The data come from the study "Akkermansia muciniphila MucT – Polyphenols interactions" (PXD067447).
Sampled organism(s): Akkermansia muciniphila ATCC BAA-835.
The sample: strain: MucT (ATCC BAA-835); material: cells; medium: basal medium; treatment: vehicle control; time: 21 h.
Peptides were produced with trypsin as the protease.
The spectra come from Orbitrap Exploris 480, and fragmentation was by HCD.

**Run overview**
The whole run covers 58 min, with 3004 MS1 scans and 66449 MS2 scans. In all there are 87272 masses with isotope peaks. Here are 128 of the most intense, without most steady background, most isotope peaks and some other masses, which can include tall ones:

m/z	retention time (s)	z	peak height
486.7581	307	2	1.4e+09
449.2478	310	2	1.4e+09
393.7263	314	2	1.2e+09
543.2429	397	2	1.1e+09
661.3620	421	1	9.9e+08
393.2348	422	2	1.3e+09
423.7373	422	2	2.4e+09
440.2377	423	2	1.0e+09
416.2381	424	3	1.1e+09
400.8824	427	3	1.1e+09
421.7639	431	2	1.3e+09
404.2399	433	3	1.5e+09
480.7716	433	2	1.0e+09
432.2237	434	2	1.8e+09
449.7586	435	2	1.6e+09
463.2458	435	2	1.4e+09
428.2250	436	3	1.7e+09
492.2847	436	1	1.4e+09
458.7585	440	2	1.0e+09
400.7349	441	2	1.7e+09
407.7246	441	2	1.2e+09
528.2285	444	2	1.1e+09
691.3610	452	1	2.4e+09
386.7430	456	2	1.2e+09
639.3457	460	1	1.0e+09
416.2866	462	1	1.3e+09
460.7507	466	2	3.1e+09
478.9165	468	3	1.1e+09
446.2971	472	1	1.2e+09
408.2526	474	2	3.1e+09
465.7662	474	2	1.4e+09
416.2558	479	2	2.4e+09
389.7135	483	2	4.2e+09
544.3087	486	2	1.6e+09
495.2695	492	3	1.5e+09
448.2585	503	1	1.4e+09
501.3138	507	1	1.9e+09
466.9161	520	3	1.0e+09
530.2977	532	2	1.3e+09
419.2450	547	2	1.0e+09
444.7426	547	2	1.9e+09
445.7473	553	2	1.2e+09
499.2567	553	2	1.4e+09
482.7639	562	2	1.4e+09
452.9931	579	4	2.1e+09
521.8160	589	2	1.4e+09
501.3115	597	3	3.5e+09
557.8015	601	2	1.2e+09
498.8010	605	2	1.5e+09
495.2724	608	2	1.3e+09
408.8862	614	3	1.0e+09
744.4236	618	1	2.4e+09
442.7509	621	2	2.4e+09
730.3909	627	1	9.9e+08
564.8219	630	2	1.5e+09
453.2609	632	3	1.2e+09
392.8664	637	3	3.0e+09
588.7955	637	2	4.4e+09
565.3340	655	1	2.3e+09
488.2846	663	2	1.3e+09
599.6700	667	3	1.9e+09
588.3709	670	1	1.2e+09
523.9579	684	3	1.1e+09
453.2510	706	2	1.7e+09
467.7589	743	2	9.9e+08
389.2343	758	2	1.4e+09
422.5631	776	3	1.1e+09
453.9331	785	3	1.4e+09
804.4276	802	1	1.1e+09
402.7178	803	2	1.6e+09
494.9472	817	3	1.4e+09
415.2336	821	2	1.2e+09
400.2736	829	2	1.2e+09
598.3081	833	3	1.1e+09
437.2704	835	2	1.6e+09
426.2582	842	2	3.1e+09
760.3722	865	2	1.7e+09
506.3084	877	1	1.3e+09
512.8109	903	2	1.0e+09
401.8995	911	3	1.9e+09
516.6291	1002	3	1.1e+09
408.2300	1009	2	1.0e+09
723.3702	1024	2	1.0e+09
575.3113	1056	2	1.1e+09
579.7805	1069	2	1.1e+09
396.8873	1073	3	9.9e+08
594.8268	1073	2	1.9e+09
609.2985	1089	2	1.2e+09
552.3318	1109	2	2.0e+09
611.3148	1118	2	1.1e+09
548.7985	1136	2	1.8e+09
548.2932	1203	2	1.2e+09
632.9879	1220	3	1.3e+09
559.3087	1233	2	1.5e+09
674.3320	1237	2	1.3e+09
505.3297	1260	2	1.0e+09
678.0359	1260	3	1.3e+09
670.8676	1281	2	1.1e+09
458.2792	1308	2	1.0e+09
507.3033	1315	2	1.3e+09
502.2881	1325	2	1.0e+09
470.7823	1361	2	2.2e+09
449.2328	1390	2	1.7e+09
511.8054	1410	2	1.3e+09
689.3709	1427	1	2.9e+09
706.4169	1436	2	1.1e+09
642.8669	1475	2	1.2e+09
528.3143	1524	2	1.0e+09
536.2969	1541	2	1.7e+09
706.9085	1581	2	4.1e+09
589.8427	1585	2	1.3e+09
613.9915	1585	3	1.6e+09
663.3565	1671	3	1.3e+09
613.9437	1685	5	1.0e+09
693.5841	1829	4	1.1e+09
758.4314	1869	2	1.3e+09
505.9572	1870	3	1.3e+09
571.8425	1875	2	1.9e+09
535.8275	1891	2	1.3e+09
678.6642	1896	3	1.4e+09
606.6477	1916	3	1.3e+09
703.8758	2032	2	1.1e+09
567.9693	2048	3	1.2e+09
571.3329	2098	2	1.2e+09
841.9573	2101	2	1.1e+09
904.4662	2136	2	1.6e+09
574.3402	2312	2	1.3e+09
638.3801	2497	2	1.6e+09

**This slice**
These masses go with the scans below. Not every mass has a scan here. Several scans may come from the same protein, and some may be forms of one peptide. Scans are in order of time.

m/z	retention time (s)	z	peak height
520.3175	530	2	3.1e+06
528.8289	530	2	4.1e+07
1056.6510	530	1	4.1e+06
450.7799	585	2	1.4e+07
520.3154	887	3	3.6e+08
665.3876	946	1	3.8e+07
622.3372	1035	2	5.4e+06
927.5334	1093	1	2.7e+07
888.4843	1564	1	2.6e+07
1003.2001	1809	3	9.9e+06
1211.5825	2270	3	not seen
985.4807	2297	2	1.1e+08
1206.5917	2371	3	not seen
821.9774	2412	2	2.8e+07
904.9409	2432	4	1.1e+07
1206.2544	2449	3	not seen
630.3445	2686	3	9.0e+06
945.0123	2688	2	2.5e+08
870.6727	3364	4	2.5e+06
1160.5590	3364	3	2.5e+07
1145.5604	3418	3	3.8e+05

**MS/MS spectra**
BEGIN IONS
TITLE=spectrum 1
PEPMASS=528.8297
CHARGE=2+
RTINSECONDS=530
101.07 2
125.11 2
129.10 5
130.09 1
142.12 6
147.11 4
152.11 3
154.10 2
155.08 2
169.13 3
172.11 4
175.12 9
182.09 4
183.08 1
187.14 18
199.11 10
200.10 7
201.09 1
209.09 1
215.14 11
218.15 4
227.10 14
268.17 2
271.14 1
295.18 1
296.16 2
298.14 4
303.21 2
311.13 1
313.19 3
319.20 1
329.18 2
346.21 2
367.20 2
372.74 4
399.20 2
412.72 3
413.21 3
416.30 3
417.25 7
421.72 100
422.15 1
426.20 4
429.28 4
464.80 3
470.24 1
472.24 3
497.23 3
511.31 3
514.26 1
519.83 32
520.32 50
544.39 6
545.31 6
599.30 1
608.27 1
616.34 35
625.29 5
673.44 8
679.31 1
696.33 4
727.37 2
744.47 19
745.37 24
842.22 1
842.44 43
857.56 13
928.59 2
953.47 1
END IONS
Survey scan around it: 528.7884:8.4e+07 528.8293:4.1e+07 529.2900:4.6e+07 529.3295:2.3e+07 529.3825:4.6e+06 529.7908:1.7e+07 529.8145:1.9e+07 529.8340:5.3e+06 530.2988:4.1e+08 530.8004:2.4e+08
Fragment matches: y1 +R = 175.12, y2 +K = 303.21, y3 +L = 416.30, y4 +K = 544.39, y5 +E = 673.44, y6 +A = 744.47, y6^2+ = 372.74, y7 +I = 857.56, y7^2+ = 429.28, y8 +A = 928.59, y8^2+ = 464.80, b2 +QA = 200.10, b3 +I = 313.19, b2-18 = 182.09, b2-17 = 183.08, b3-18 = 295.18, b3-17 = 296.16, b4-17 = 367.20, a1 = 101.07, a2 = 172.11, parent-18^2+ = 519.83, parent-17^2+ = 520.32, internal-AEK = 329.18
Possible sequences:
1) QAIAEKLKR (secure, 99%)
Protein: Aminotransferase (Amuc_1589, B2ULM2)
Probably mixed in: LTPEAQAQAK, 2+, precursor 528.79. Ions: y1 = 147.11, b2 = 215.14, y2 = 218.15, y3 = 346.21, y4 = 417.25, y5 = 545.31, y6 = 616.34, y8 = 842.44

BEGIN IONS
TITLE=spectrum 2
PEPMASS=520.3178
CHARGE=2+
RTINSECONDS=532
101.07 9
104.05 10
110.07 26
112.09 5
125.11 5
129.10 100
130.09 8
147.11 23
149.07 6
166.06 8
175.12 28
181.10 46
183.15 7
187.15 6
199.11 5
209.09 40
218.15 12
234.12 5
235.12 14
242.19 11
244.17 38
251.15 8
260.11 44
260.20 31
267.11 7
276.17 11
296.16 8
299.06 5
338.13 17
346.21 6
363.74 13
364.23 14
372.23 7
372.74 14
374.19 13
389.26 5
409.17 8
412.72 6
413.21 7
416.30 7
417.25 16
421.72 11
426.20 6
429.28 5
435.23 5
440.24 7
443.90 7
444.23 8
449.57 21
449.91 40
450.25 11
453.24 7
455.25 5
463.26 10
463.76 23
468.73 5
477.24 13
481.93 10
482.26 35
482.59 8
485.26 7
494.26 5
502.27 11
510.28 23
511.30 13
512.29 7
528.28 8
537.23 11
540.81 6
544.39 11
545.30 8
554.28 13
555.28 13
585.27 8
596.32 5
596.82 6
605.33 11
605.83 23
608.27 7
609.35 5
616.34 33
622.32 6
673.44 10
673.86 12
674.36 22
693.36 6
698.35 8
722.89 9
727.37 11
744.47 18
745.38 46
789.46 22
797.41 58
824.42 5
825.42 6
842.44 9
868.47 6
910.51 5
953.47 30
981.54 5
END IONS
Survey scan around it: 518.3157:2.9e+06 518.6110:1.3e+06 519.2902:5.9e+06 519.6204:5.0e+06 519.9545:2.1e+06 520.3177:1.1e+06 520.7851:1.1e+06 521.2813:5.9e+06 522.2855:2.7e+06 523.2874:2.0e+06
Against scan 1, this peptide measures about 17.02 Da lighter. Recurring here: scan 1's y1, y3, y4, y5, y6, y6^2+ and y7^2+. Shifted by that mass: scan 1's b3 to 296.16.
Fragment matches: y1 +R = 175.12, y3 +LK = 416.30, y4 +K = 544.39, y5 +E = 673.44, y6 +A = 744.47, y6^2+ = 372.74, y7^2+ +I = 429.28, b3 +(-17.03)-QAI = 296.16, y6-18^2+ = 363.74, y6-17^2+ = 364.23, Q immonium = 101.07, R-17 immonium = 112.09
Possible sequences:
1) (-17.03)-QAIAEKLKR (probable, 90%)
Protein: Aminotransferase (Amuc_1589, B2ULM2)

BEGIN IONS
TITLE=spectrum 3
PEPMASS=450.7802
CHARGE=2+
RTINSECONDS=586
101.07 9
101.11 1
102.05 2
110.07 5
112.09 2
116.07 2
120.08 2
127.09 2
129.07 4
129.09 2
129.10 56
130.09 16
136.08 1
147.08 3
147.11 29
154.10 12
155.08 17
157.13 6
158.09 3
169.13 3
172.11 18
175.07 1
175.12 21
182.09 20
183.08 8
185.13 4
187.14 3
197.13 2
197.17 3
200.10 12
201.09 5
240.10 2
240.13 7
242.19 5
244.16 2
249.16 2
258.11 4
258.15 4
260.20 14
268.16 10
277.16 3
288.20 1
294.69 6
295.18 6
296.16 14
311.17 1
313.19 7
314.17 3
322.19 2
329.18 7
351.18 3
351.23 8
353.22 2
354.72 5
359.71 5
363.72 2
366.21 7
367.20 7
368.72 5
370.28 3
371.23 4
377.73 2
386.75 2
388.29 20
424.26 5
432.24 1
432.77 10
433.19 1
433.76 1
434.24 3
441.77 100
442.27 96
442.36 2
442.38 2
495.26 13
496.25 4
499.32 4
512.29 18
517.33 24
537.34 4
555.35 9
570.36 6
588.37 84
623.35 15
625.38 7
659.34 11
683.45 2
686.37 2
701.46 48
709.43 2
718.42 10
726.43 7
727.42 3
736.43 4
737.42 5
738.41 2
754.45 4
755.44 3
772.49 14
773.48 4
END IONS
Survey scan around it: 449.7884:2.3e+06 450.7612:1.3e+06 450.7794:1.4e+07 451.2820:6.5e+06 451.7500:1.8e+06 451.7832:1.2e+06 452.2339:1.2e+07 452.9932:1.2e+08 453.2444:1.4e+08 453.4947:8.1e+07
Compared with scan 1, this peptide measures about 156.10 Da lighter. Recurring here: that scan's b2 and b3. Moved by the same mass: that scan's y2 to 147.11 (y1 here), y3 to 260.20 (y2 here), y4 to 388.29 (y3 here), y5 to 517.33 (y4 here), y6 to 588.37 (y5 here).
Fragment matches: y1 +K = 147.11, y2 +L = 260.20, y3 +K = 388.29, y4 +E = 517.33, y5 +A = 588.37, y5^2+ = 294.69, y6 +I = 701.46, y6^2+ = 351.23, y7 +A = 772.49, y7^2+ = 386.75, b2 +QA = 200.10, b3 +I = 313.19, b7 = 754.45, b7^2+ = 377.73, y1-18 = 129.10, y1-17 = 130.09, y2-18 = 242.19, y3-18 = 370.28, y4-18 = 499.32, y5-18 = 570.36, y6-18 = 683.45, b2-18 = 182.09, b2-17 = 183.08, b3-18 = 295.18, b3-17 = 296.16, b4-18 = 366.21, b4-17 = 367.20, b5-18 = 495.26, b6-18 = 623.35, b7-18 = 736.43, b7-17 = 737.42, b7-18^2+ = 368.72, a1 = 101.07, a2 = 172.11, parent-18^2+ = 441.77, parent-17^2+ = 442.27, internal-AI-28 = 157.13, internal-AI = 185.13, internal-AE = 201.09, internal-EK-18 = 240.13, internal-EK = 258.15, internal-AEK-18 = 311.17, internal-IAE = 314.17, internal-AEK = 329.18, internal-EKL-18 = 353.22, internal-EKL = 371.23, K immonium = 101.11, E immonium = 102.05
Possible sequences:
1) QAIAEKLK (secure, 99%)
Protein: Aminotransferase (Amuc_1589, B2ULM2)

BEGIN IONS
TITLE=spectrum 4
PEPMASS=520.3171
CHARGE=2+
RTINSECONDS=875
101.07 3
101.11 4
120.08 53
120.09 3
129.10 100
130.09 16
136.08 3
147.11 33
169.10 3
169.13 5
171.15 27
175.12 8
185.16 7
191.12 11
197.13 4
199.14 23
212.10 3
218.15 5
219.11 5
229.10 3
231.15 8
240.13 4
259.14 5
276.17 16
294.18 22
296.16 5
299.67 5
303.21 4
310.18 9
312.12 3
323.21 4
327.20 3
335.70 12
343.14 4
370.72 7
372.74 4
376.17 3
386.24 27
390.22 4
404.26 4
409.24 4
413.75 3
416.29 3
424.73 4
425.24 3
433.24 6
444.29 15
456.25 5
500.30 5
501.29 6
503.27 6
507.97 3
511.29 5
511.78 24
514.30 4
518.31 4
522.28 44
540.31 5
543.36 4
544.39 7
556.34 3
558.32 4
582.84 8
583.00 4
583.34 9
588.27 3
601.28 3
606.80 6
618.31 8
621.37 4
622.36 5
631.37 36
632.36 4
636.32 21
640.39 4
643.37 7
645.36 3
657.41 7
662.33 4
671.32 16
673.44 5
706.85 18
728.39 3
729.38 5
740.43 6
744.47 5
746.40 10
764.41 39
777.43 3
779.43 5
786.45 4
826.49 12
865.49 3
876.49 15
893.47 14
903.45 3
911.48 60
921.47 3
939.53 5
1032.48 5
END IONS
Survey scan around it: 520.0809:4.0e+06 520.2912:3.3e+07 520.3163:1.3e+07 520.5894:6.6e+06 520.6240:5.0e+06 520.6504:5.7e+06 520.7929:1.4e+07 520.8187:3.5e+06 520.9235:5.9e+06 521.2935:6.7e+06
The same precursor as scan 2, but 6 min later. Recurring here: that scan's b3, y1, y3, y4, y5, y6 and y6^2+.
Fragment matches: y1 +R = 175.12, y2 +K = 303.21, y3 +L = 416.29, y4 +K = 544.39, y5 +E = 673.44, y6 +A = 744.47, y6^2+ = 372.74, b3 +(-17.03)-QAI = 296.16, Q immonium = 101.07, K immonium = 101.11
Possible sequences:
1) (-17.03)-QAIAEKLKR (probable, 90%)
Protein: Aminotransferase (Amuc_1589, B2ULM2)
Probably mixed in: KFKNPMFK, 2+, precursor 520.29. Ions: y1 = 147.11, b2 = 276.17, y2 = 294.18, b3 = 404.26, b4 = 518.31, y4 = 522.28, y5 = 636.32, b6 = 746.40, y6 = 764.41, b7 = 893.47, y7 = 911.48

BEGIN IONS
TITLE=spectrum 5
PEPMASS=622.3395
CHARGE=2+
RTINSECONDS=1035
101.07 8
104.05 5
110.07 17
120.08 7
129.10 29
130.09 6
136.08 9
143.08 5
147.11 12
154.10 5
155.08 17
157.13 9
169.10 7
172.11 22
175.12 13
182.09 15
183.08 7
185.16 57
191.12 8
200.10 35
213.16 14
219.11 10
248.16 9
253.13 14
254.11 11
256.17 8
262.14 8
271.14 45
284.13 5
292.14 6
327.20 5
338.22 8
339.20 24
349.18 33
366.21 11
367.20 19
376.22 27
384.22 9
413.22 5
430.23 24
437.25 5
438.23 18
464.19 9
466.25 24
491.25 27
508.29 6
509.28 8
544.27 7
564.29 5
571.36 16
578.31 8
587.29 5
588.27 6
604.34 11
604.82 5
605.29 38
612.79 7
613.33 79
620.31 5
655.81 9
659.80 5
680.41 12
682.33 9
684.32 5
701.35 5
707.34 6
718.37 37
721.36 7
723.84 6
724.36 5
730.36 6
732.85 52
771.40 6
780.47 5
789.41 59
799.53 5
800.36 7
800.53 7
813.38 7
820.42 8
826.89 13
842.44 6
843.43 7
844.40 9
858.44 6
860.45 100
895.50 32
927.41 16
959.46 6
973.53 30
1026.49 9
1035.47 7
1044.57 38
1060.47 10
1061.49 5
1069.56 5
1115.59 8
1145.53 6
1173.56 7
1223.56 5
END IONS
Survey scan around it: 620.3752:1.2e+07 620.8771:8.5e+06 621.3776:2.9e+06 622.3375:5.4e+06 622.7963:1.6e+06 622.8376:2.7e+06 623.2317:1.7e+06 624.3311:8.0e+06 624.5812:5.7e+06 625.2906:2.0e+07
Fragment matches: y1 +K = 147.11, y2 +T = 248.16, y4 +GA = 376.22, y5 +N(+0.98) = 491.25, y6 +N = 605.29, y7 +L = 718.37, y8 +A = 789.41, y9 +A = 860.45, y10 +I = 973.53, y11 +A = 1044.57, b2 +QA = 200.10, b3 +A = 271.14, b4 +I = 384.22, y1-18 = 129.10, y1-17 = 130.09, y7-17 = 701.35, y8-18 = 771.40, y9-18 = 842.44, b2-18 = 182.09, b2-17 = 183.08, b3-18 = 253.13, b3-17 = 254.11, b4-18 = 366.21, b4-17 = 367.20, b5-18 = 437.25, b5-17 = 438.23, b6-18 = 508.29, a1 = 101.07, a2 = 172.11, parent-18^2+ = 613.33, internal-AA = 143.08, internal-AAI = 256.17, internal-AAIA = 327.20
Possible sequences:
1) QAAIAALNN(+0.98)GATK (secure, 99%)
Protein: Aminotransferase (Amuc_1589, B2ULM2)

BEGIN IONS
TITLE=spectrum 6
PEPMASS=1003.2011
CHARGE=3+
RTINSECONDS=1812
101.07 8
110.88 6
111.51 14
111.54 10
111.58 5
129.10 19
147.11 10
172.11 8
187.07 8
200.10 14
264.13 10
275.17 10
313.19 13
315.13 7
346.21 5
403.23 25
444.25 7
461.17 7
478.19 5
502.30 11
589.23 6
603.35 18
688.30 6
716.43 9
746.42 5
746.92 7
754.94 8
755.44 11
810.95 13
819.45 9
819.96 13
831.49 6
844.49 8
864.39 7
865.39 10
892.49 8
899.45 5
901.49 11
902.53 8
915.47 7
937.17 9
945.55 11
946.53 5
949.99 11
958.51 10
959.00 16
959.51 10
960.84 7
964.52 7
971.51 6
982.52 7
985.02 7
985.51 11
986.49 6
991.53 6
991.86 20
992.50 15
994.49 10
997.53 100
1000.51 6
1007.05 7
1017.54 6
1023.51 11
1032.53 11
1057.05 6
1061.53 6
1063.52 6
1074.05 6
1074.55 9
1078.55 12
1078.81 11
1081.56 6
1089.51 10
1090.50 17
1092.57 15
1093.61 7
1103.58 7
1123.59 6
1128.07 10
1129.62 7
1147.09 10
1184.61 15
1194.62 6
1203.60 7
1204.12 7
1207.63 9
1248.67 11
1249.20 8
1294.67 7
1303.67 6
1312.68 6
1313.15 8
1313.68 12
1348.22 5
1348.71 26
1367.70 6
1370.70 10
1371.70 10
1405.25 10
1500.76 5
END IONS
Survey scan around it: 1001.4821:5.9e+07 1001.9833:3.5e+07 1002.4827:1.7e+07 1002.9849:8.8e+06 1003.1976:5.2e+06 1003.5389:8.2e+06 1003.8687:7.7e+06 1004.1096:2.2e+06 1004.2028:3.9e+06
Against scan 1, this peptide measures about 1950.94 Da heavier. Shared peaks include scan 1's b2 and b3. Moved by the same mass, divided by the ion's charge: that scan's y6^2+ to 1348.22 (y24^2+ here).
Fragment matches: y1 +K = 147.11, y3 +GA = 275.17, y4 +A = 346.21, y5 +G = 403.23, y6 +V = 502.30, y7 +T = 603.35, y8 +I = 716.43, y9 +Q = 844.49, y10 +T = 945.55, y12 +DF = 1207.63, y13 +Y = 1370.70, y19^2+ = 1063.52, y23^2+ = 1312.68, y24^2+ +A = 1348.22, b2 +QA = 200.10, b3 +I = 313.19, b13^2+ = 754.94, b14^2+ +E = 819.45, b16^2+ +YD = 958.51, y1-18 = 129.10, y23-18^2+ = 1303.67, b13-17^2+ = 746.42, b14-17^2+ = 810.95, b16-17^2+ = 949.99, b17-17^2+ = 1023.51, b18-17^2+ = 1074.05, b20-17^2+ = 1194.62, b22-17^2+ = 1294.67, a1 = 101.07, a2 = 172.11, parent-17^3+ = 997.53, internal-TQIT = 444.25, b13-17^2+ iso1 = 746.92, b13^2+ iso1 = 755.44, b14^2+ iso1 = 819.96, b18-17^2+ iso1 = 1074.55, y13 iso1 = 1371.70
Possible sequences:
1) QAIAEKLKRENNLEYDFTQITVGAGAK (secure, 98%)
Protein: Aminotransferase (Amuc_1589, B2ULM2)

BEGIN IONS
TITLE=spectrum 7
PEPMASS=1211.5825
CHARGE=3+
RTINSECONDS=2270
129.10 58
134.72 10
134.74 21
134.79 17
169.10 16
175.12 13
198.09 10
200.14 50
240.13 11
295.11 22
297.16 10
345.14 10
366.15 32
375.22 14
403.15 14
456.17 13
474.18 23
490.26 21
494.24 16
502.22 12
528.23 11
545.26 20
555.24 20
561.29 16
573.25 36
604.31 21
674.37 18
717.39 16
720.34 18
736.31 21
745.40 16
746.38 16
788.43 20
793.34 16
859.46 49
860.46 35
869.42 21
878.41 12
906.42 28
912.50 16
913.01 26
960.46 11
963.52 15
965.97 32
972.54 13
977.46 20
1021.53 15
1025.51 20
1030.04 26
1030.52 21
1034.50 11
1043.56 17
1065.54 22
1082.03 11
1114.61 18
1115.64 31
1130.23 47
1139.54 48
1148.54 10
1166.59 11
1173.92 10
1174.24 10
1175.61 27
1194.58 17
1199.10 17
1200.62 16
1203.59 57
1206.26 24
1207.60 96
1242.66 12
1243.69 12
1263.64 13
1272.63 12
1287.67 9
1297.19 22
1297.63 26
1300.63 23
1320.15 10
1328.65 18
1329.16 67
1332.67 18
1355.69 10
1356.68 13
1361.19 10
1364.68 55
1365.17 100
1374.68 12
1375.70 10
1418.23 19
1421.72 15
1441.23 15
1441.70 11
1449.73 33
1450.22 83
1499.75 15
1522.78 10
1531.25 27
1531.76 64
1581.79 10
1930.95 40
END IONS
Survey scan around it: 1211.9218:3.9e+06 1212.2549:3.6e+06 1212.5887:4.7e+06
Fragment matches: y5 = 490.26, y6 +N = 604.31, y7 +L = 717.39, y8 +A = 788.43, y9 +A = 859.46, y10 +I = 972.54, y12 +AA = 1114.61, y13 +Q = 1242.66, y18^2+ = 912.50, y26^2+ = 1328.65, b4 = 345.14, b5 +E = 474.18, b6 +V = 573.25, b7 +Y = 736.31, b8 +G = 793.34, b9 +L = 906.42, b10 +A = 977.46, y1-18 = 129.10, y26-17^2+ = 1320.15, b3-18 = 198.09, b5-18 = 456.17, b6-18 = 555.24, a6 = 545.26, y18^2+ iso1 = 913.01
Possible sequences:
1) ASGEEVYGLAGGEPEM(+15.99)DTPENIKQAAIAALNNGATK (probable, 90%)
Protein: Aminotransferase (Amuc_1589, B2ULM2)

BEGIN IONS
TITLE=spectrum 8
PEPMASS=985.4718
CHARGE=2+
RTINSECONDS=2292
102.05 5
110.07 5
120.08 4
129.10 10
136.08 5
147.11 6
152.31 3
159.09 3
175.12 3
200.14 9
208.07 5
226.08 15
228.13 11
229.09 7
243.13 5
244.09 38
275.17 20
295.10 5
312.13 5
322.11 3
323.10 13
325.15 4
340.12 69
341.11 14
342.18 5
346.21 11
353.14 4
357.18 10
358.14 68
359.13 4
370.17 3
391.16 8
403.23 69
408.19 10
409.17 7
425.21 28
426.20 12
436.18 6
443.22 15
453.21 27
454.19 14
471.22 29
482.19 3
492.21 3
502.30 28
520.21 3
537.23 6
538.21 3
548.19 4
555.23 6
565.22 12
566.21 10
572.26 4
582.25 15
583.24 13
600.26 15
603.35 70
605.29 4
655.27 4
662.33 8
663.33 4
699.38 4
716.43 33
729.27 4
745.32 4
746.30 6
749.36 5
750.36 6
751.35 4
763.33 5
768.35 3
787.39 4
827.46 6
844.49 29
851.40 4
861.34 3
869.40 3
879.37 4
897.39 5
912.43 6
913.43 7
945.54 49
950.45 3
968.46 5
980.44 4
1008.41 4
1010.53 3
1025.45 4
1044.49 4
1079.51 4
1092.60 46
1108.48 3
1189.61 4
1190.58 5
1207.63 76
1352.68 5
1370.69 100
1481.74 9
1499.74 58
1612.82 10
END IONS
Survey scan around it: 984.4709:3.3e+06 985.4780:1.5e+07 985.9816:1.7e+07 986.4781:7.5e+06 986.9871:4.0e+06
Relative to scan 6, the neutral mass is about 1037.65 Da lighter. Recurring here: scan 6's y5, y6, y7, y8, y9, y10, y12 and y13.
Fragment matches: y1 +K = 147.11, y3 +GA = 275.17, y4 +A = 346.21, y5 +G = 403.23, y6 +V = 502.30, y7 +T = 603.35, y8 +I = 716.43, y9 +Q = 844.49, y10 +T = 945.54, y11 +F = 1092.60, y12 +D = 1207.63, y13 +Y = 1370.69, y14 +E = 1499.74, y15 +L = 1612.82, b2 +EN = 244.09, b3 +N = 358.14, b4 +L = 471.22, b5 +E = 600.26, b6 +Y = 763.33, y1-18 = 129.10, y2-18 = 200.14, y9-17 = 827.46, y13-18 = 1352.68, b2-18 = 226.08, b3-18 = 340.12, b3-17 = 341.11, b4-18 = 453.21, b4-17 = 454.19, b5-18 = 582.25, b5-17 = 583.24, b6-18 = 745.32, b6-17 = 746.30, a1 = 102.05, a4 = 443.22, internal-NL = 228.13, internal-NN = 229.09, internal-LE = 243.13, internal-NNL = 342.18, internal-NLE = 357.18, internal-DFTQ = 492.21, F immonium = 120.08, Y immonium = 136.08
Possible sequences:
1) ENNLEYDFTQITVGAGAK (probable, 90%)
Protein: Aminotransferase (Amuc_1589, B2ULM2)

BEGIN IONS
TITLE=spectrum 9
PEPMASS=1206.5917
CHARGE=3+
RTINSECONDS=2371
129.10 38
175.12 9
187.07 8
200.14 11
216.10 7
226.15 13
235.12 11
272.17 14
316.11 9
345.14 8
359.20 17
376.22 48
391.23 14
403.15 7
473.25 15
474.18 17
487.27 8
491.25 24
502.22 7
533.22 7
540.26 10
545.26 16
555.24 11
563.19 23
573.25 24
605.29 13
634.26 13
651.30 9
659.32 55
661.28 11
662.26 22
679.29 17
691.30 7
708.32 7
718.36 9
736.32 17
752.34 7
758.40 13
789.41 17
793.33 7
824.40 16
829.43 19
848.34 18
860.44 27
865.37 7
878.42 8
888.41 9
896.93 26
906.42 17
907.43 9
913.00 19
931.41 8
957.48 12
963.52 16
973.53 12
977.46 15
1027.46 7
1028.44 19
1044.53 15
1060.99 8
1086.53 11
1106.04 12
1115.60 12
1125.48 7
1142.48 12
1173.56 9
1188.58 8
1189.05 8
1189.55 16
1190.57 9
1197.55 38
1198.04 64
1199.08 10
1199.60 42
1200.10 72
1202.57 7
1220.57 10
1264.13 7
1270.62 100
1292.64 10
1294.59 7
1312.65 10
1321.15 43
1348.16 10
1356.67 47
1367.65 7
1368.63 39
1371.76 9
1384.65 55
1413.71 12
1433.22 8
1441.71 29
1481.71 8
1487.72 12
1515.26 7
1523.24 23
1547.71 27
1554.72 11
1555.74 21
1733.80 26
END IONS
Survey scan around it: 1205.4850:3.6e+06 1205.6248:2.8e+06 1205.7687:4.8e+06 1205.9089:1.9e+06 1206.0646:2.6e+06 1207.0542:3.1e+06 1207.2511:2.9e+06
Relative to scan 5, this peptide measures about 2374.09 Da heavier. Shared peaks include that scan's y4, y5, y6, y7, y8, y9 and y10.
Fragment matches: y4 = 376.22, y5 +N(+0.98) = 491.25, y6 +N = 605.29, y7 +L = 718.36, y8 +A = 789.41, y9 +A = 860.44, y10 +I = 973.53, y10^2+ = 487.27, y12 +AA = 1115.60, y14 +KQ = 1371.76, y18^2+ = 913.00, y19^2+ +T = 963.52, y23^2+ = 1199.60, y24^2+ +E = 1264.13, y25^2+ +G = 1292.64, y26^2+ +G = 1321.15, y27^2+ +A = 1356.67, y29^2+ +GL = 1441.71, y30^2+ +Y = 1523.24, b3 +ASG = 216.10, b4 +E = 345.14, b5 +E = 474.18, b6 +V = 573.25, b7 +Y = 736.32, b8 +G = 793.33, b9 +L = 906.42, b10 +A = 977.46, b13 +GGE = 1220.57, y1-18 = 129.10, y23-18^2+ = 1190.57, y26-17^2+ = 1312.65, y27-17^2+ = 1348.16, y29-17^2+ = 1433.22, b6-18 = 555.24, b9-18 = 888.41, b31-17^2+ = 1555.74, a7 = 708.32, a9 = 878.42, internal-GEE = 316.11, internal-SGEE = 403.15, y23^2+ iso1 = 1200.10
Possible sequences:
1) ASGEEVYGLAGGEPEMDTPENIKQAAIAALNN(+0.98)GATK (probable, 90%)
Protein: Aminotransferase (Amuc_1589, B2ULM2)

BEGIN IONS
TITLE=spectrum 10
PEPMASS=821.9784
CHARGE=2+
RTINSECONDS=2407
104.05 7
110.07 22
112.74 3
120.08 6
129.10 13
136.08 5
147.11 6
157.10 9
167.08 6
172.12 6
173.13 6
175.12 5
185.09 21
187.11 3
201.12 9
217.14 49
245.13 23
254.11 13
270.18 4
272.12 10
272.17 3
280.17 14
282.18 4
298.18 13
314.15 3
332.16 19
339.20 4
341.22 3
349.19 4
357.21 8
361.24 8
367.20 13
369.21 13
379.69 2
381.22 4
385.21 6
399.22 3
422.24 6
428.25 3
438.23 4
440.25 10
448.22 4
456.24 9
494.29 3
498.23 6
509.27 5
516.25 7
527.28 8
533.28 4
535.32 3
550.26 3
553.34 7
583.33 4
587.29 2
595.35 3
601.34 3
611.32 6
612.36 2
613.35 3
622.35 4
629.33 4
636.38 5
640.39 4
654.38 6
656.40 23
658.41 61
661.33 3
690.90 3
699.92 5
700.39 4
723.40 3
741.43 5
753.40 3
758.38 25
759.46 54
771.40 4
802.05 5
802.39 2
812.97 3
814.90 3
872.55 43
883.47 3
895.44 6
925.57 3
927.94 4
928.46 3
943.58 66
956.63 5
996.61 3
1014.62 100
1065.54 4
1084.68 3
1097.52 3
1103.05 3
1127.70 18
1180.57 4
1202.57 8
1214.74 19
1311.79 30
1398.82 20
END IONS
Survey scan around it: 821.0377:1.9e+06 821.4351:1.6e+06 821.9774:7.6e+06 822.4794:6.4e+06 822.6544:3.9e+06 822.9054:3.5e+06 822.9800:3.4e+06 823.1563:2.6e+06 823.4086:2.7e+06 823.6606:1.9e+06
Fragment matches: y1 +K = 147.11, y3 +TL = 361.24, y6 +PSL = 658.41, y7 +T = 759.46, y8 +L = 872.55, y9 +A = 943.58, y10 +A = 1014.62, y11 +I = 1127.70, y12 +S = 1214.74, y13 +P = 1311.79, y13^2+ = 656.40, y14 +S = 1398.82, y14^2+ = 699.92, b2 +MI = 245.13, b3 +S = 332.16, b5 +PS = 516.25, b6 +I = 629.33, b8 +AA = 771.40, y1-18 = 129.10, y9-18 = 925.57, y10-18 = 996.61, y14-18^2+ = 690.90, b3-18 = 314.15, b6-18 = 611.32, a2 = 217.14, a6 = 601.34, parent-18^2+ = 812.97, internal-SP-28 = 157.10, internal-SP-18 = 167.08, internal-IS-28 = 173.13, internal-SP = 185.09, internal-IS = 201.12, internal-SPS-18 = 254.11, internal-SPS = 272.12, internal-ISP-18 = 280.17, internal-ISP = 298.18, internal-AALT = 357.21, internal-PSIA = 369.21, internal-ISPS = 385.21, internal-LTPS = 399.22, internal-PSIAA = 440.25, internal-PSIAAL = 553.34, M immonium = 104.05
Possible sequences:
1) MISPSIAALTPSLTLK (secure, 99%)
Protein: Aminotransferase (Amuc_1589, B2ULM2)

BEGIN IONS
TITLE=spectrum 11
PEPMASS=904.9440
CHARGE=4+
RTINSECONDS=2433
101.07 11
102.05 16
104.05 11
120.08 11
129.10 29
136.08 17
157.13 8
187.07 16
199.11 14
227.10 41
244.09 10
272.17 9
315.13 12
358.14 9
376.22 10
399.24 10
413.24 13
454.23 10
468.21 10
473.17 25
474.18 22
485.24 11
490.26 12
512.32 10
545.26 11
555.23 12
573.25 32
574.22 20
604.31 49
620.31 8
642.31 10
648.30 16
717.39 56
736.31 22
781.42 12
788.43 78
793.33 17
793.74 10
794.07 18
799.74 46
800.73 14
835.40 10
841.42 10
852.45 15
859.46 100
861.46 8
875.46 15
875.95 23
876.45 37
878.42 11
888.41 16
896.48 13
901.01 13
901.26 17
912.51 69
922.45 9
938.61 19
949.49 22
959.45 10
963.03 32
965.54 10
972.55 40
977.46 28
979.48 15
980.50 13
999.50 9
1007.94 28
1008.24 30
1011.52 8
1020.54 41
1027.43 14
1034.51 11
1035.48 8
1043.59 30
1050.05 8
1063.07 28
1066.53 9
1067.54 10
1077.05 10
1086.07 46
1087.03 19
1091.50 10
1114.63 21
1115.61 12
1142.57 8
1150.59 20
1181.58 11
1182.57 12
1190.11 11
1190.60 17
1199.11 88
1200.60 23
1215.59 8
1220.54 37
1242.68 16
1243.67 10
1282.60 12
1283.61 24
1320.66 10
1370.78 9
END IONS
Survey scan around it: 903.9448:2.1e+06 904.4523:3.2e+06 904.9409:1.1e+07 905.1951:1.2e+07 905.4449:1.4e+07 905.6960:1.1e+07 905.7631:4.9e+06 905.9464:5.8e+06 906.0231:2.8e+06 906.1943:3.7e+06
Against scan 9, the neutral mass is about 1.01 Da lighter. Recurring here: that scan's b5, b6, b7, b8, b10 and y4. Moved by the same mass, divided by the ion's charge: scan 9's y14 to 1370.78, y18^2+ to 912.51, y19^2+ to 963.03, y23^2+ to 1199.11, y26^2+ to 1320.66.
Fragment matches: y4 = 376.22, y5 +N = 490.26, y6 +N = 604.31, y7 +L = 717.39, y8 +A = 788.43, y9 +A = 859.46, y10 +I = 972.55, y11 +A = 1043.59, y12 +A = 1114.63, y13 +Q = 1242.68, y14 +K = 1370.78, y18^2+ = 912.51, y19^2+ +T = 963.03, y20^2+ +D = 1020.54, y21^2+ +M = 1086.07, y22^2+ +E = 1150.59, y23^2+ +P = 1199.11, y23^3+ = 799.74, y26^2+ +GGE = 1320.66, y35^3+ = 1182.57, b5 = 474.18, b6 +V = 573.25, b7 +Y = 736.31, b8 +G = 793.33, b10 +LA = 977.46, b12 +GG = 1091.50, b13 +E = 1220.54, y1-18 = 129.10, y20-18^2+ = 1011.52, y21-18^2+ = 1077.05, y23-18^2+ = 1190.11, y23-17^2+ = 1190.60, y25-17^2+ = 1283.61, b9-18 = 888.41, b10-18 = 959.45, a6 = 545.26, internal-GE = 187.07, internal-TP = 199.11, internal-EP = 227.10, internal-EN = 244.09, internal-AGGE = 315.13, internal-PEM = 358.14, internal-KQAA = 399.24, internal-PENI = 454.23, internal-PEMD = 473.17, internal-PEMDT = 574.22, Q immonium = 101.07, E immonium = 102.05, M immonium = 104.05, Y immonium = 136.08
Possible sequences:
1) ASGEEVYGLAGGEPEMDTPENIKQAAIAALNNGATK (secure, 99%)
Protein: Aminotransferase (Amuc_1589, B2ULM2)

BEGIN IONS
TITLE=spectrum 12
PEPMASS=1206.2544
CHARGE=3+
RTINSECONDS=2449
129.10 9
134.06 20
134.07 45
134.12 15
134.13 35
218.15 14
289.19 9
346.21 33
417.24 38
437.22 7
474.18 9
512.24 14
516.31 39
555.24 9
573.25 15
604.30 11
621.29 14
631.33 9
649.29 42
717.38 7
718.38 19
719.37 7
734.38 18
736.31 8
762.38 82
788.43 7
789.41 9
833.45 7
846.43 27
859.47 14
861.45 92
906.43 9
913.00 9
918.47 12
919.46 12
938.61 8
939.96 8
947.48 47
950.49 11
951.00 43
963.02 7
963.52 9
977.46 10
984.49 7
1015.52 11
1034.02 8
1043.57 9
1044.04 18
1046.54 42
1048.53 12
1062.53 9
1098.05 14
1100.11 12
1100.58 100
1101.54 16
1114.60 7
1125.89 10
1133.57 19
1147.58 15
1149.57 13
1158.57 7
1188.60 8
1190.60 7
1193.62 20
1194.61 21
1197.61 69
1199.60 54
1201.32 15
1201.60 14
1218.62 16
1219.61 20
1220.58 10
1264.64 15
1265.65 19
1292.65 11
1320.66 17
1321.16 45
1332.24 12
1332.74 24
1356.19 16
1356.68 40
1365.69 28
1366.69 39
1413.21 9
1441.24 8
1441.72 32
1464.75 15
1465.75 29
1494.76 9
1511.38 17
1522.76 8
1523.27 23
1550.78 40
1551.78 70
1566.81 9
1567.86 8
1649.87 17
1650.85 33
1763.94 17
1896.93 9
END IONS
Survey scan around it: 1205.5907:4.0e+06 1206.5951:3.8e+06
Same neutral mass as scan 11, at another charge and at about the same time. The peaks in common include scan 11's y6, y7, y8, y9, y11, y12, y19^2+ and y26^2+.
Fragment matches: y6 = 604.30, y7 +L = 717.38, y8 +A = 788.43, y9 +A = 859.47, y11 +AI = 1043.57, y12 +A = 1114.60, y19^2+ = 963.02, y26^2+ = 1320.66, y27^2+ +A = 1356.19, y29^2+ +GL = 1441.24, y30^2+ +Y = 1522.76, b5 = 474.18, b6 +V = 573.25, b7 +Y = 736.31, b9 +GL = 906.43, b10 +A = 977.46, y1-18 = 129.10, y23-17^2+ = 1190.60, b6-18 = 555.24, y19^2+ iso1 = 963.52, y26^2+ iso1 = 1321.16, y27^2+ iso1 = 1356.68, y30^2+ iso1 = 1523.27
Possible sequences:
1) ASGEEVYGLAGGEPEMDTPENIKQAAIAALNNGATK (probable, 90%)
Protein: Aminotransferase (Amuc_1589, B2ULM2)

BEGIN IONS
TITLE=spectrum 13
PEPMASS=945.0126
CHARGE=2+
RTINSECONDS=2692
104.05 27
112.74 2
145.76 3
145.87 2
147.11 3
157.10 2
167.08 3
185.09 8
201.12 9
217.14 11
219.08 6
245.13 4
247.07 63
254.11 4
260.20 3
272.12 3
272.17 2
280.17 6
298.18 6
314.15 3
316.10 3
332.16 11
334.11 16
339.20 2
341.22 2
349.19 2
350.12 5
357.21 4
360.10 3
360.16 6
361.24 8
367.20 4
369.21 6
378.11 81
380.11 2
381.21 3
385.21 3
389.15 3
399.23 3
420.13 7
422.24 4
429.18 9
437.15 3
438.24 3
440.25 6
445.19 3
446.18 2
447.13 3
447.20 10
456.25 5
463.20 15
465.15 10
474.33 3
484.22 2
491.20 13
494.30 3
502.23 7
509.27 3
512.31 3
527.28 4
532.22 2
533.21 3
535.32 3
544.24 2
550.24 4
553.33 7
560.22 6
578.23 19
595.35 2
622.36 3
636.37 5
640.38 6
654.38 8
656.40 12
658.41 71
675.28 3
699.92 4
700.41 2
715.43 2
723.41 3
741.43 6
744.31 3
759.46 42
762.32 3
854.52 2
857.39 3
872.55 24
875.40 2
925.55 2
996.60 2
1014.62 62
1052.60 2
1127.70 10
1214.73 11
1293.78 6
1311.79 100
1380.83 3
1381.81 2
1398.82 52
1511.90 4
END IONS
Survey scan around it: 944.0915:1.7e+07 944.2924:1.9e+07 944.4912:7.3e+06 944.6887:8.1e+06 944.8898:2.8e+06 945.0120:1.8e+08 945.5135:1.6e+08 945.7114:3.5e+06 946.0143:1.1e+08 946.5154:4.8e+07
Compared with scan 10, this peptide measures about 246.07 Da heavier. The peaks in common include scan 10's y8, y10, y11, y12, y13, y13^2+, y14 and y14^2+. Shifted by that mass: that scan's b2 to 491.20 (b4 here), b3 to 578.23 (b5 here), b5 to 762.32 (b7 here), b6 to 875.40 (b8 here).
Fragment matches: y1 +K = 147.11, y2 +L = 260.20, y3 +T = 361.24, y4 +L = 474.33, y6 +PS = 658.41, y7 +T = 759.46, y8 +L = 872.55, y10 +AA = 1014.62, y11 +I = 1127.70, y12 +S = 1214.73, y13 +P = 1311.79, y13^2+ = 656.40, y14 +S = 1398.82, y14^2+ = 699.92, y15 +I = 1511.90, b2 +MD = 247.07, b3 +M = 378.11, b4 +I = 491.20, b5 +S = 578.23, b6 +P = 675.28, b7 +S = 762.32, b8 +I = 875.40, y10-18 = 996.60, y13-18 = 1293.78, b3-18 = 360.10, b5-18 = 560.22, b7-18 = 744.31, b8-18 = 857.39, a2 = 219.08, a3 = 350.12, a4 = 463.20, a5 = 550.24, internal-SP-28 = 157.10, internal-SP-18 = 167.08, internal-SP = 185.09, internal-IS = 201.12, internal-MI-28 = 217.14, internal-MI = 245.13, internal-SPS-18 = 254.11, internal-SPS = 272.12, internal-ISP-18 = 280.17, internal-ISP = 298.18, internal-MIS-18 = 314.15, internal-MIS = 332.16, internal-AALT = 357.21, internal-DMI = 360.16, internal-PSIA = 369.21, internal-ISPS = 385.21, internal-LTPS = 399.23, internal-PSIAA = 440.25, internal-PSLTL = 512.31, internal-PSIAAL = 553.33, M immonium = 104.05
Possible sequences:
1) MDMISPSIAALTPSLTLK (secure, 99%)
Protein: Aminotransferase (Amuc_1589, B2ULM2)

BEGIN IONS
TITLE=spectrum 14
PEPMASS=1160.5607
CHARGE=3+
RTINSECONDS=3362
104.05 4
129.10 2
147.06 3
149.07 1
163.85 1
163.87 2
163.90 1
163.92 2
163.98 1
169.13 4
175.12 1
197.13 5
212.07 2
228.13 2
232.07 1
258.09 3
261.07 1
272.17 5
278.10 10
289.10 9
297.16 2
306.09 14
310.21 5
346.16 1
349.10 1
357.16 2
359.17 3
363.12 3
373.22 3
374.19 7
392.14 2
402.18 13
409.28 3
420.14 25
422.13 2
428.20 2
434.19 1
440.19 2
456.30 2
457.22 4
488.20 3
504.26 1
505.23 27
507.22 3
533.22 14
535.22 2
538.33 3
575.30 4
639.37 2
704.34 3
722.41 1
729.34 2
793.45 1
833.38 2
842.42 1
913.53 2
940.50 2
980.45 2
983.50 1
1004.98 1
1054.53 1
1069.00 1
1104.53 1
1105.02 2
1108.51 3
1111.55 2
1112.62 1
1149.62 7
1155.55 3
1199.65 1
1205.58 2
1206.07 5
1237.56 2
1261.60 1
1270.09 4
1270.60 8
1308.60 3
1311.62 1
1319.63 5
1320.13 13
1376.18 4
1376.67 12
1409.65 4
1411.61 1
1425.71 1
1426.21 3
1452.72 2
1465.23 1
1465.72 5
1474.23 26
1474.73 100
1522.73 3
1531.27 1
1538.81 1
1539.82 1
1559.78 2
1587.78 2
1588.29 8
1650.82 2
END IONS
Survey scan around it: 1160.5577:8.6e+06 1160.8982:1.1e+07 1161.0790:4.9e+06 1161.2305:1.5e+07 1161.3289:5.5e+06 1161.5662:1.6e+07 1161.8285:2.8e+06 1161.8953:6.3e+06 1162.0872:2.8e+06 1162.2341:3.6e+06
Fragment matches: y1 +R = 175.12, y2 +P = 272.17, y3 +T = 373.22, y4 +M = 504.26, y5 +A = 575.30, y6 +E = 704.34, y7 +E = 833.38, y8 +F = 980.45, y9 +Q = 1108.51, y10 +E = 1237.56, y11 +A = 1308.60, y12 +T = 1409.65, y13 +L = 1522.73, y14 +K = 1650.82, y18^2+ = 1069.00, y19^2+ +A = 1104.53, y21^2+ +TT = 1205.58, y22^2+ +E = 1270.09, y23^2+ +V = 1319.63, y24^2+ +I = 1376.18, y25^2+ +V = 1425.71, y26^2+ +P = 1474.23, y29^2+ +GGI = 1587.78, b2 +MC(+71.04) = 306.09, b3 +G = 363.12, b4 +G = 420.14, b5 +I = 533.22, b7 +PV = 729.34, b8 +I = 842.42, y22-17^2+ = 1261.60, y26-18^2+ = 1465.23, y26-17^2+ = 1465.72, a2 = 278.10, a4 = 392.14, a5 = 505.23, internal-GGI = 228.13, internal-C(+71.04)GG = 289.10, internal-IPV = 310.21, internal-C(+71.04)GGI = 402.18, internal-PVIV = 409.28, internal-PVIVE = 538.33, internal-PVIVET = 639.37, M immonium = 104.05, y21^2+ iso1 = 1206.07, y22^2+ iso1 = 1270.60, y23^2+ iso1 = 1320.13, y24^2+ iso1 = 1376.67, y25^2+ iso1 = 1426.21
Possible sequences:
1) MC(+71.04)GGIPVIVETTAENGWKLTAEQFEEAMTPR (favoured, 75%)
Protein: Aminotransferase (Amuc_1589, B2ULM2), if the peptide is right

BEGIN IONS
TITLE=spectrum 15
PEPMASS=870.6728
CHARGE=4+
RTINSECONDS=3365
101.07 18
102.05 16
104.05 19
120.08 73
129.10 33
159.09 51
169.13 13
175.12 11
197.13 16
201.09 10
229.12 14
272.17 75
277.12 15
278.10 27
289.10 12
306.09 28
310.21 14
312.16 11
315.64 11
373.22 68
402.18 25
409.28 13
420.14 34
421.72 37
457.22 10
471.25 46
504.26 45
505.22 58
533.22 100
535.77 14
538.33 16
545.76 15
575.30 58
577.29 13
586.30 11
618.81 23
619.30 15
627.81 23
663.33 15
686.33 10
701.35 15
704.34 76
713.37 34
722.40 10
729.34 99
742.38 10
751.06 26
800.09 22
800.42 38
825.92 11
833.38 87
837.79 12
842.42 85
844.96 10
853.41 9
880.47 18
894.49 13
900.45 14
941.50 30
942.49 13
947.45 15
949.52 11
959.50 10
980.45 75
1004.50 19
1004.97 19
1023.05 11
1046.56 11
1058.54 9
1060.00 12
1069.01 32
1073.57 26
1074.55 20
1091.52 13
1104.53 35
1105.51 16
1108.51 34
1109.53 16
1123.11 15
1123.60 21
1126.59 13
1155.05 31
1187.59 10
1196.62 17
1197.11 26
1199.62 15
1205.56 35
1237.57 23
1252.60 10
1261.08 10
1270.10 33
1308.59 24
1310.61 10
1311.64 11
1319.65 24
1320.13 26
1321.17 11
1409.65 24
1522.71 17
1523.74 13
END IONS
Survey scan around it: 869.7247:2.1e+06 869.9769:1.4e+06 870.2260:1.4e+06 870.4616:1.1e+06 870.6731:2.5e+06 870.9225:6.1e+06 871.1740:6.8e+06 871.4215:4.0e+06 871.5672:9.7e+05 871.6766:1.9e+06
Fragment matches: y1 +R = 175.12, y2 +P = 272.17, y3 +T = 373.22, y4 +M = 504.26, y5 +A = 575.30, y6 +E = 704.34, y7 +E = 833.38, y8 +F = 980.45, y9 +Q = 1108.51, y10 +E = 1237.57, y11 +A = 1308.59, y12 +T = 1409.65, y13 +L = 1522.71, y14^2+ +K = 825.92, y16^2+ +GW = 947.45, y17^2+ +N = 1004.50, y18^2+ +E = 1069.01, y19^2+ +A = 1104.53, y20^2+ +T = 1155.05, y21^2+ +T = 1205.56, y22^2+ +E = 1270.10, b2 +MC(+71.04) = 306.09, b4 +GG = 420.14, b5 +I = 533.22, b7 +PV = 729.34, b8 +I = 842.42, b9 +V = 941.50, y6-18 = 686.33, y9-18^2+ = 545.76, y18-18^2+ = 1060.00, y22-18^2+ = 1261.08, y23-18^2+ = 1310.61, a2 = 278.10, a5 = 505.22, internal-PV-28 = 169.13, internal-PV = 197.13, internal-AE = 201.09, internal-VE = 229.12, internal-FE = 277.12, internal-C(+71.04)GG = 289.10, internal-IPV = 310.21, internal-C(+71.04)GGI = 402.18, internal-PVIV = 409.28, internal-PVIVE = 538.33, Q immonium = 101.07, E immonium = 102.05, M immonium = 104.05, F immonium = 120.08, W immonium = 159.09
Possible sequences:
1) MC(+71.04)GGIPVIVETTAENGWKLTAEQFEEAMTPR (favoured, 70%)
Protein: Aminotransferase (Amuc_1589, B2ULM2), if the peptide is right

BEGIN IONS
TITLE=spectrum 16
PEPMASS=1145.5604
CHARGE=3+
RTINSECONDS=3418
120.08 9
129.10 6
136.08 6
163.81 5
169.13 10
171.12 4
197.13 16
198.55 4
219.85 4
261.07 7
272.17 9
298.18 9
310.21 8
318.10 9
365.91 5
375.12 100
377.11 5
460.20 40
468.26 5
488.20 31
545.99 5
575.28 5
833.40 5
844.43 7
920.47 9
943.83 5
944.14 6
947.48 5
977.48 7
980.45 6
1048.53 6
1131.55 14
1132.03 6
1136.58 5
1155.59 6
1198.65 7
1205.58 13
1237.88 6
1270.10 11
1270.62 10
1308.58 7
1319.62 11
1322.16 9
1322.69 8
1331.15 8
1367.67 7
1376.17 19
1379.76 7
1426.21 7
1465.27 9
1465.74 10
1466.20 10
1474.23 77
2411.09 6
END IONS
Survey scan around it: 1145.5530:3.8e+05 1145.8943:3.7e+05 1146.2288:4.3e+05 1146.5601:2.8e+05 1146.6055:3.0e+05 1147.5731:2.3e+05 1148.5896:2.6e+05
Fragment matches: y2 +PR = 272.17, y7 = 833.40, y8 +F = 980.45, y11 +AEQ = 1308.58, y21^2+ = 1205.58, y22^2+ +E = 1270.10, y23^2+ +V = 1319.62, y24^2+ +I = 1376.17, y26^2+ +PV = 1474.23, b2 +(+26.02)-MC = 261.07, b3 +G = 318.10, b4 +G = 375.12, b5 +I = 488.20, b27^2+ = 1466.20, y24-17^2+ = 1367.67, y26-17^2+ = 1465.74, a5 = 460.20, internal-PV-28 = 169.13, internal-PV = 197.13, internal-IPV = 310.21, F immonium = 120.08
Possible sequences:
1) (+26.02)-MCGGIPVIVETTAENGWKLTAEQFEEAMTPR (uncertain, 40%)
Protein: Aminotransferase (Amuc_1589, B2ULM2), if the peptide is right

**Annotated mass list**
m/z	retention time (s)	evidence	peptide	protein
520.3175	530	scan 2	(-17.03)-QAIAEKLKR	Aminotransferase (B2ULM2)
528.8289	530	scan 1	QAIAEKLKR	Aminotransferase (B2ULM2)
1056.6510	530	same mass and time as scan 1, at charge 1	QAIAEKLKR	Aminotransferase (B2ULM2)
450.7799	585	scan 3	QAIAEKLK	Aminotransferase (B2ULM2)
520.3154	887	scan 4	(-17.03)-QAIAEKLKR	Aminotransferase (B2ULM2)
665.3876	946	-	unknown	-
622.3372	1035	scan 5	QAAIAALNN(+0.98)GATK	Aminotransferase (B2ULM2)
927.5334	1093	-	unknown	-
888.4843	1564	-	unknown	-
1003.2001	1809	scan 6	QAIAEKLKRENNLEYDFTQITVGAGAK	Aminotransferase (B2ULM2)
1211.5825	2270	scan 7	ASGEEVYGLAGGEPEM(+15.99)DTPENIKQAAIAALNNGATK	Aminotransferase (B2ULM2)
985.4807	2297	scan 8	ENNLEYDFTQITVGAGAK	Aminotransferase (B2ULM2)
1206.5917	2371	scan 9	ASGEEVYGLAGGEPEMDTPENIKQAAIAALNN(+0.98)GATK	Aminotransferase (B2ULM2)
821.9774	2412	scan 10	MISPSIAALTPSLTLK	Aminotransferase (B2ULM2)
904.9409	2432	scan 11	ASGEEVYGLAGGEPEMDTPENIKQAAIAALNNGATK	Aminotransferase (B2ULM2)
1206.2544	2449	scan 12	ASGEEVYGLAGGEPEMDTPENIKQAAIAALNNGATK	Aminotransferase (B2ULM2)
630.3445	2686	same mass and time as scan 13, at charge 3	MDMISPSIAALTPSLTLK	Aminotransferase (B2ULM2)
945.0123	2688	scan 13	MDMISPSIAALTPSLTLK	Aminotransferase (B2ULM2)
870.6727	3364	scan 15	MC(+71.04)GGIPVIVETTAENGWKLTAEQFEEAMTPR (uncertain)	Aminotransferase (B2ULM2), if the peptide is right
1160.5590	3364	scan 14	MC(+71.04)GGIPVIVETTAENGWKLTAEQFEEAMTPR (uncertain)	Aminotransferase (B2ULM2), if the peptide is right
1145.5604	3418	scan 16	(+26.02)-MCGGIPVIVETTAENGWKLTAEQFEEAMTPR (only a guess)	Aminotransferase (B2ULM2), if the peptide is right

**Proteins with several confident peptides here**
- Scans 1, 2, 3, 4, 5, 6, 7, 8, 9, 10, 11, 12 and 13: 8 peptides of Aminotransferase (Amuc_1589, B2ULM2). These scans cover residues 1-18, 28-63 and 75-101 of its 388 residues. Scans 14, 15 and 16 may belong here too.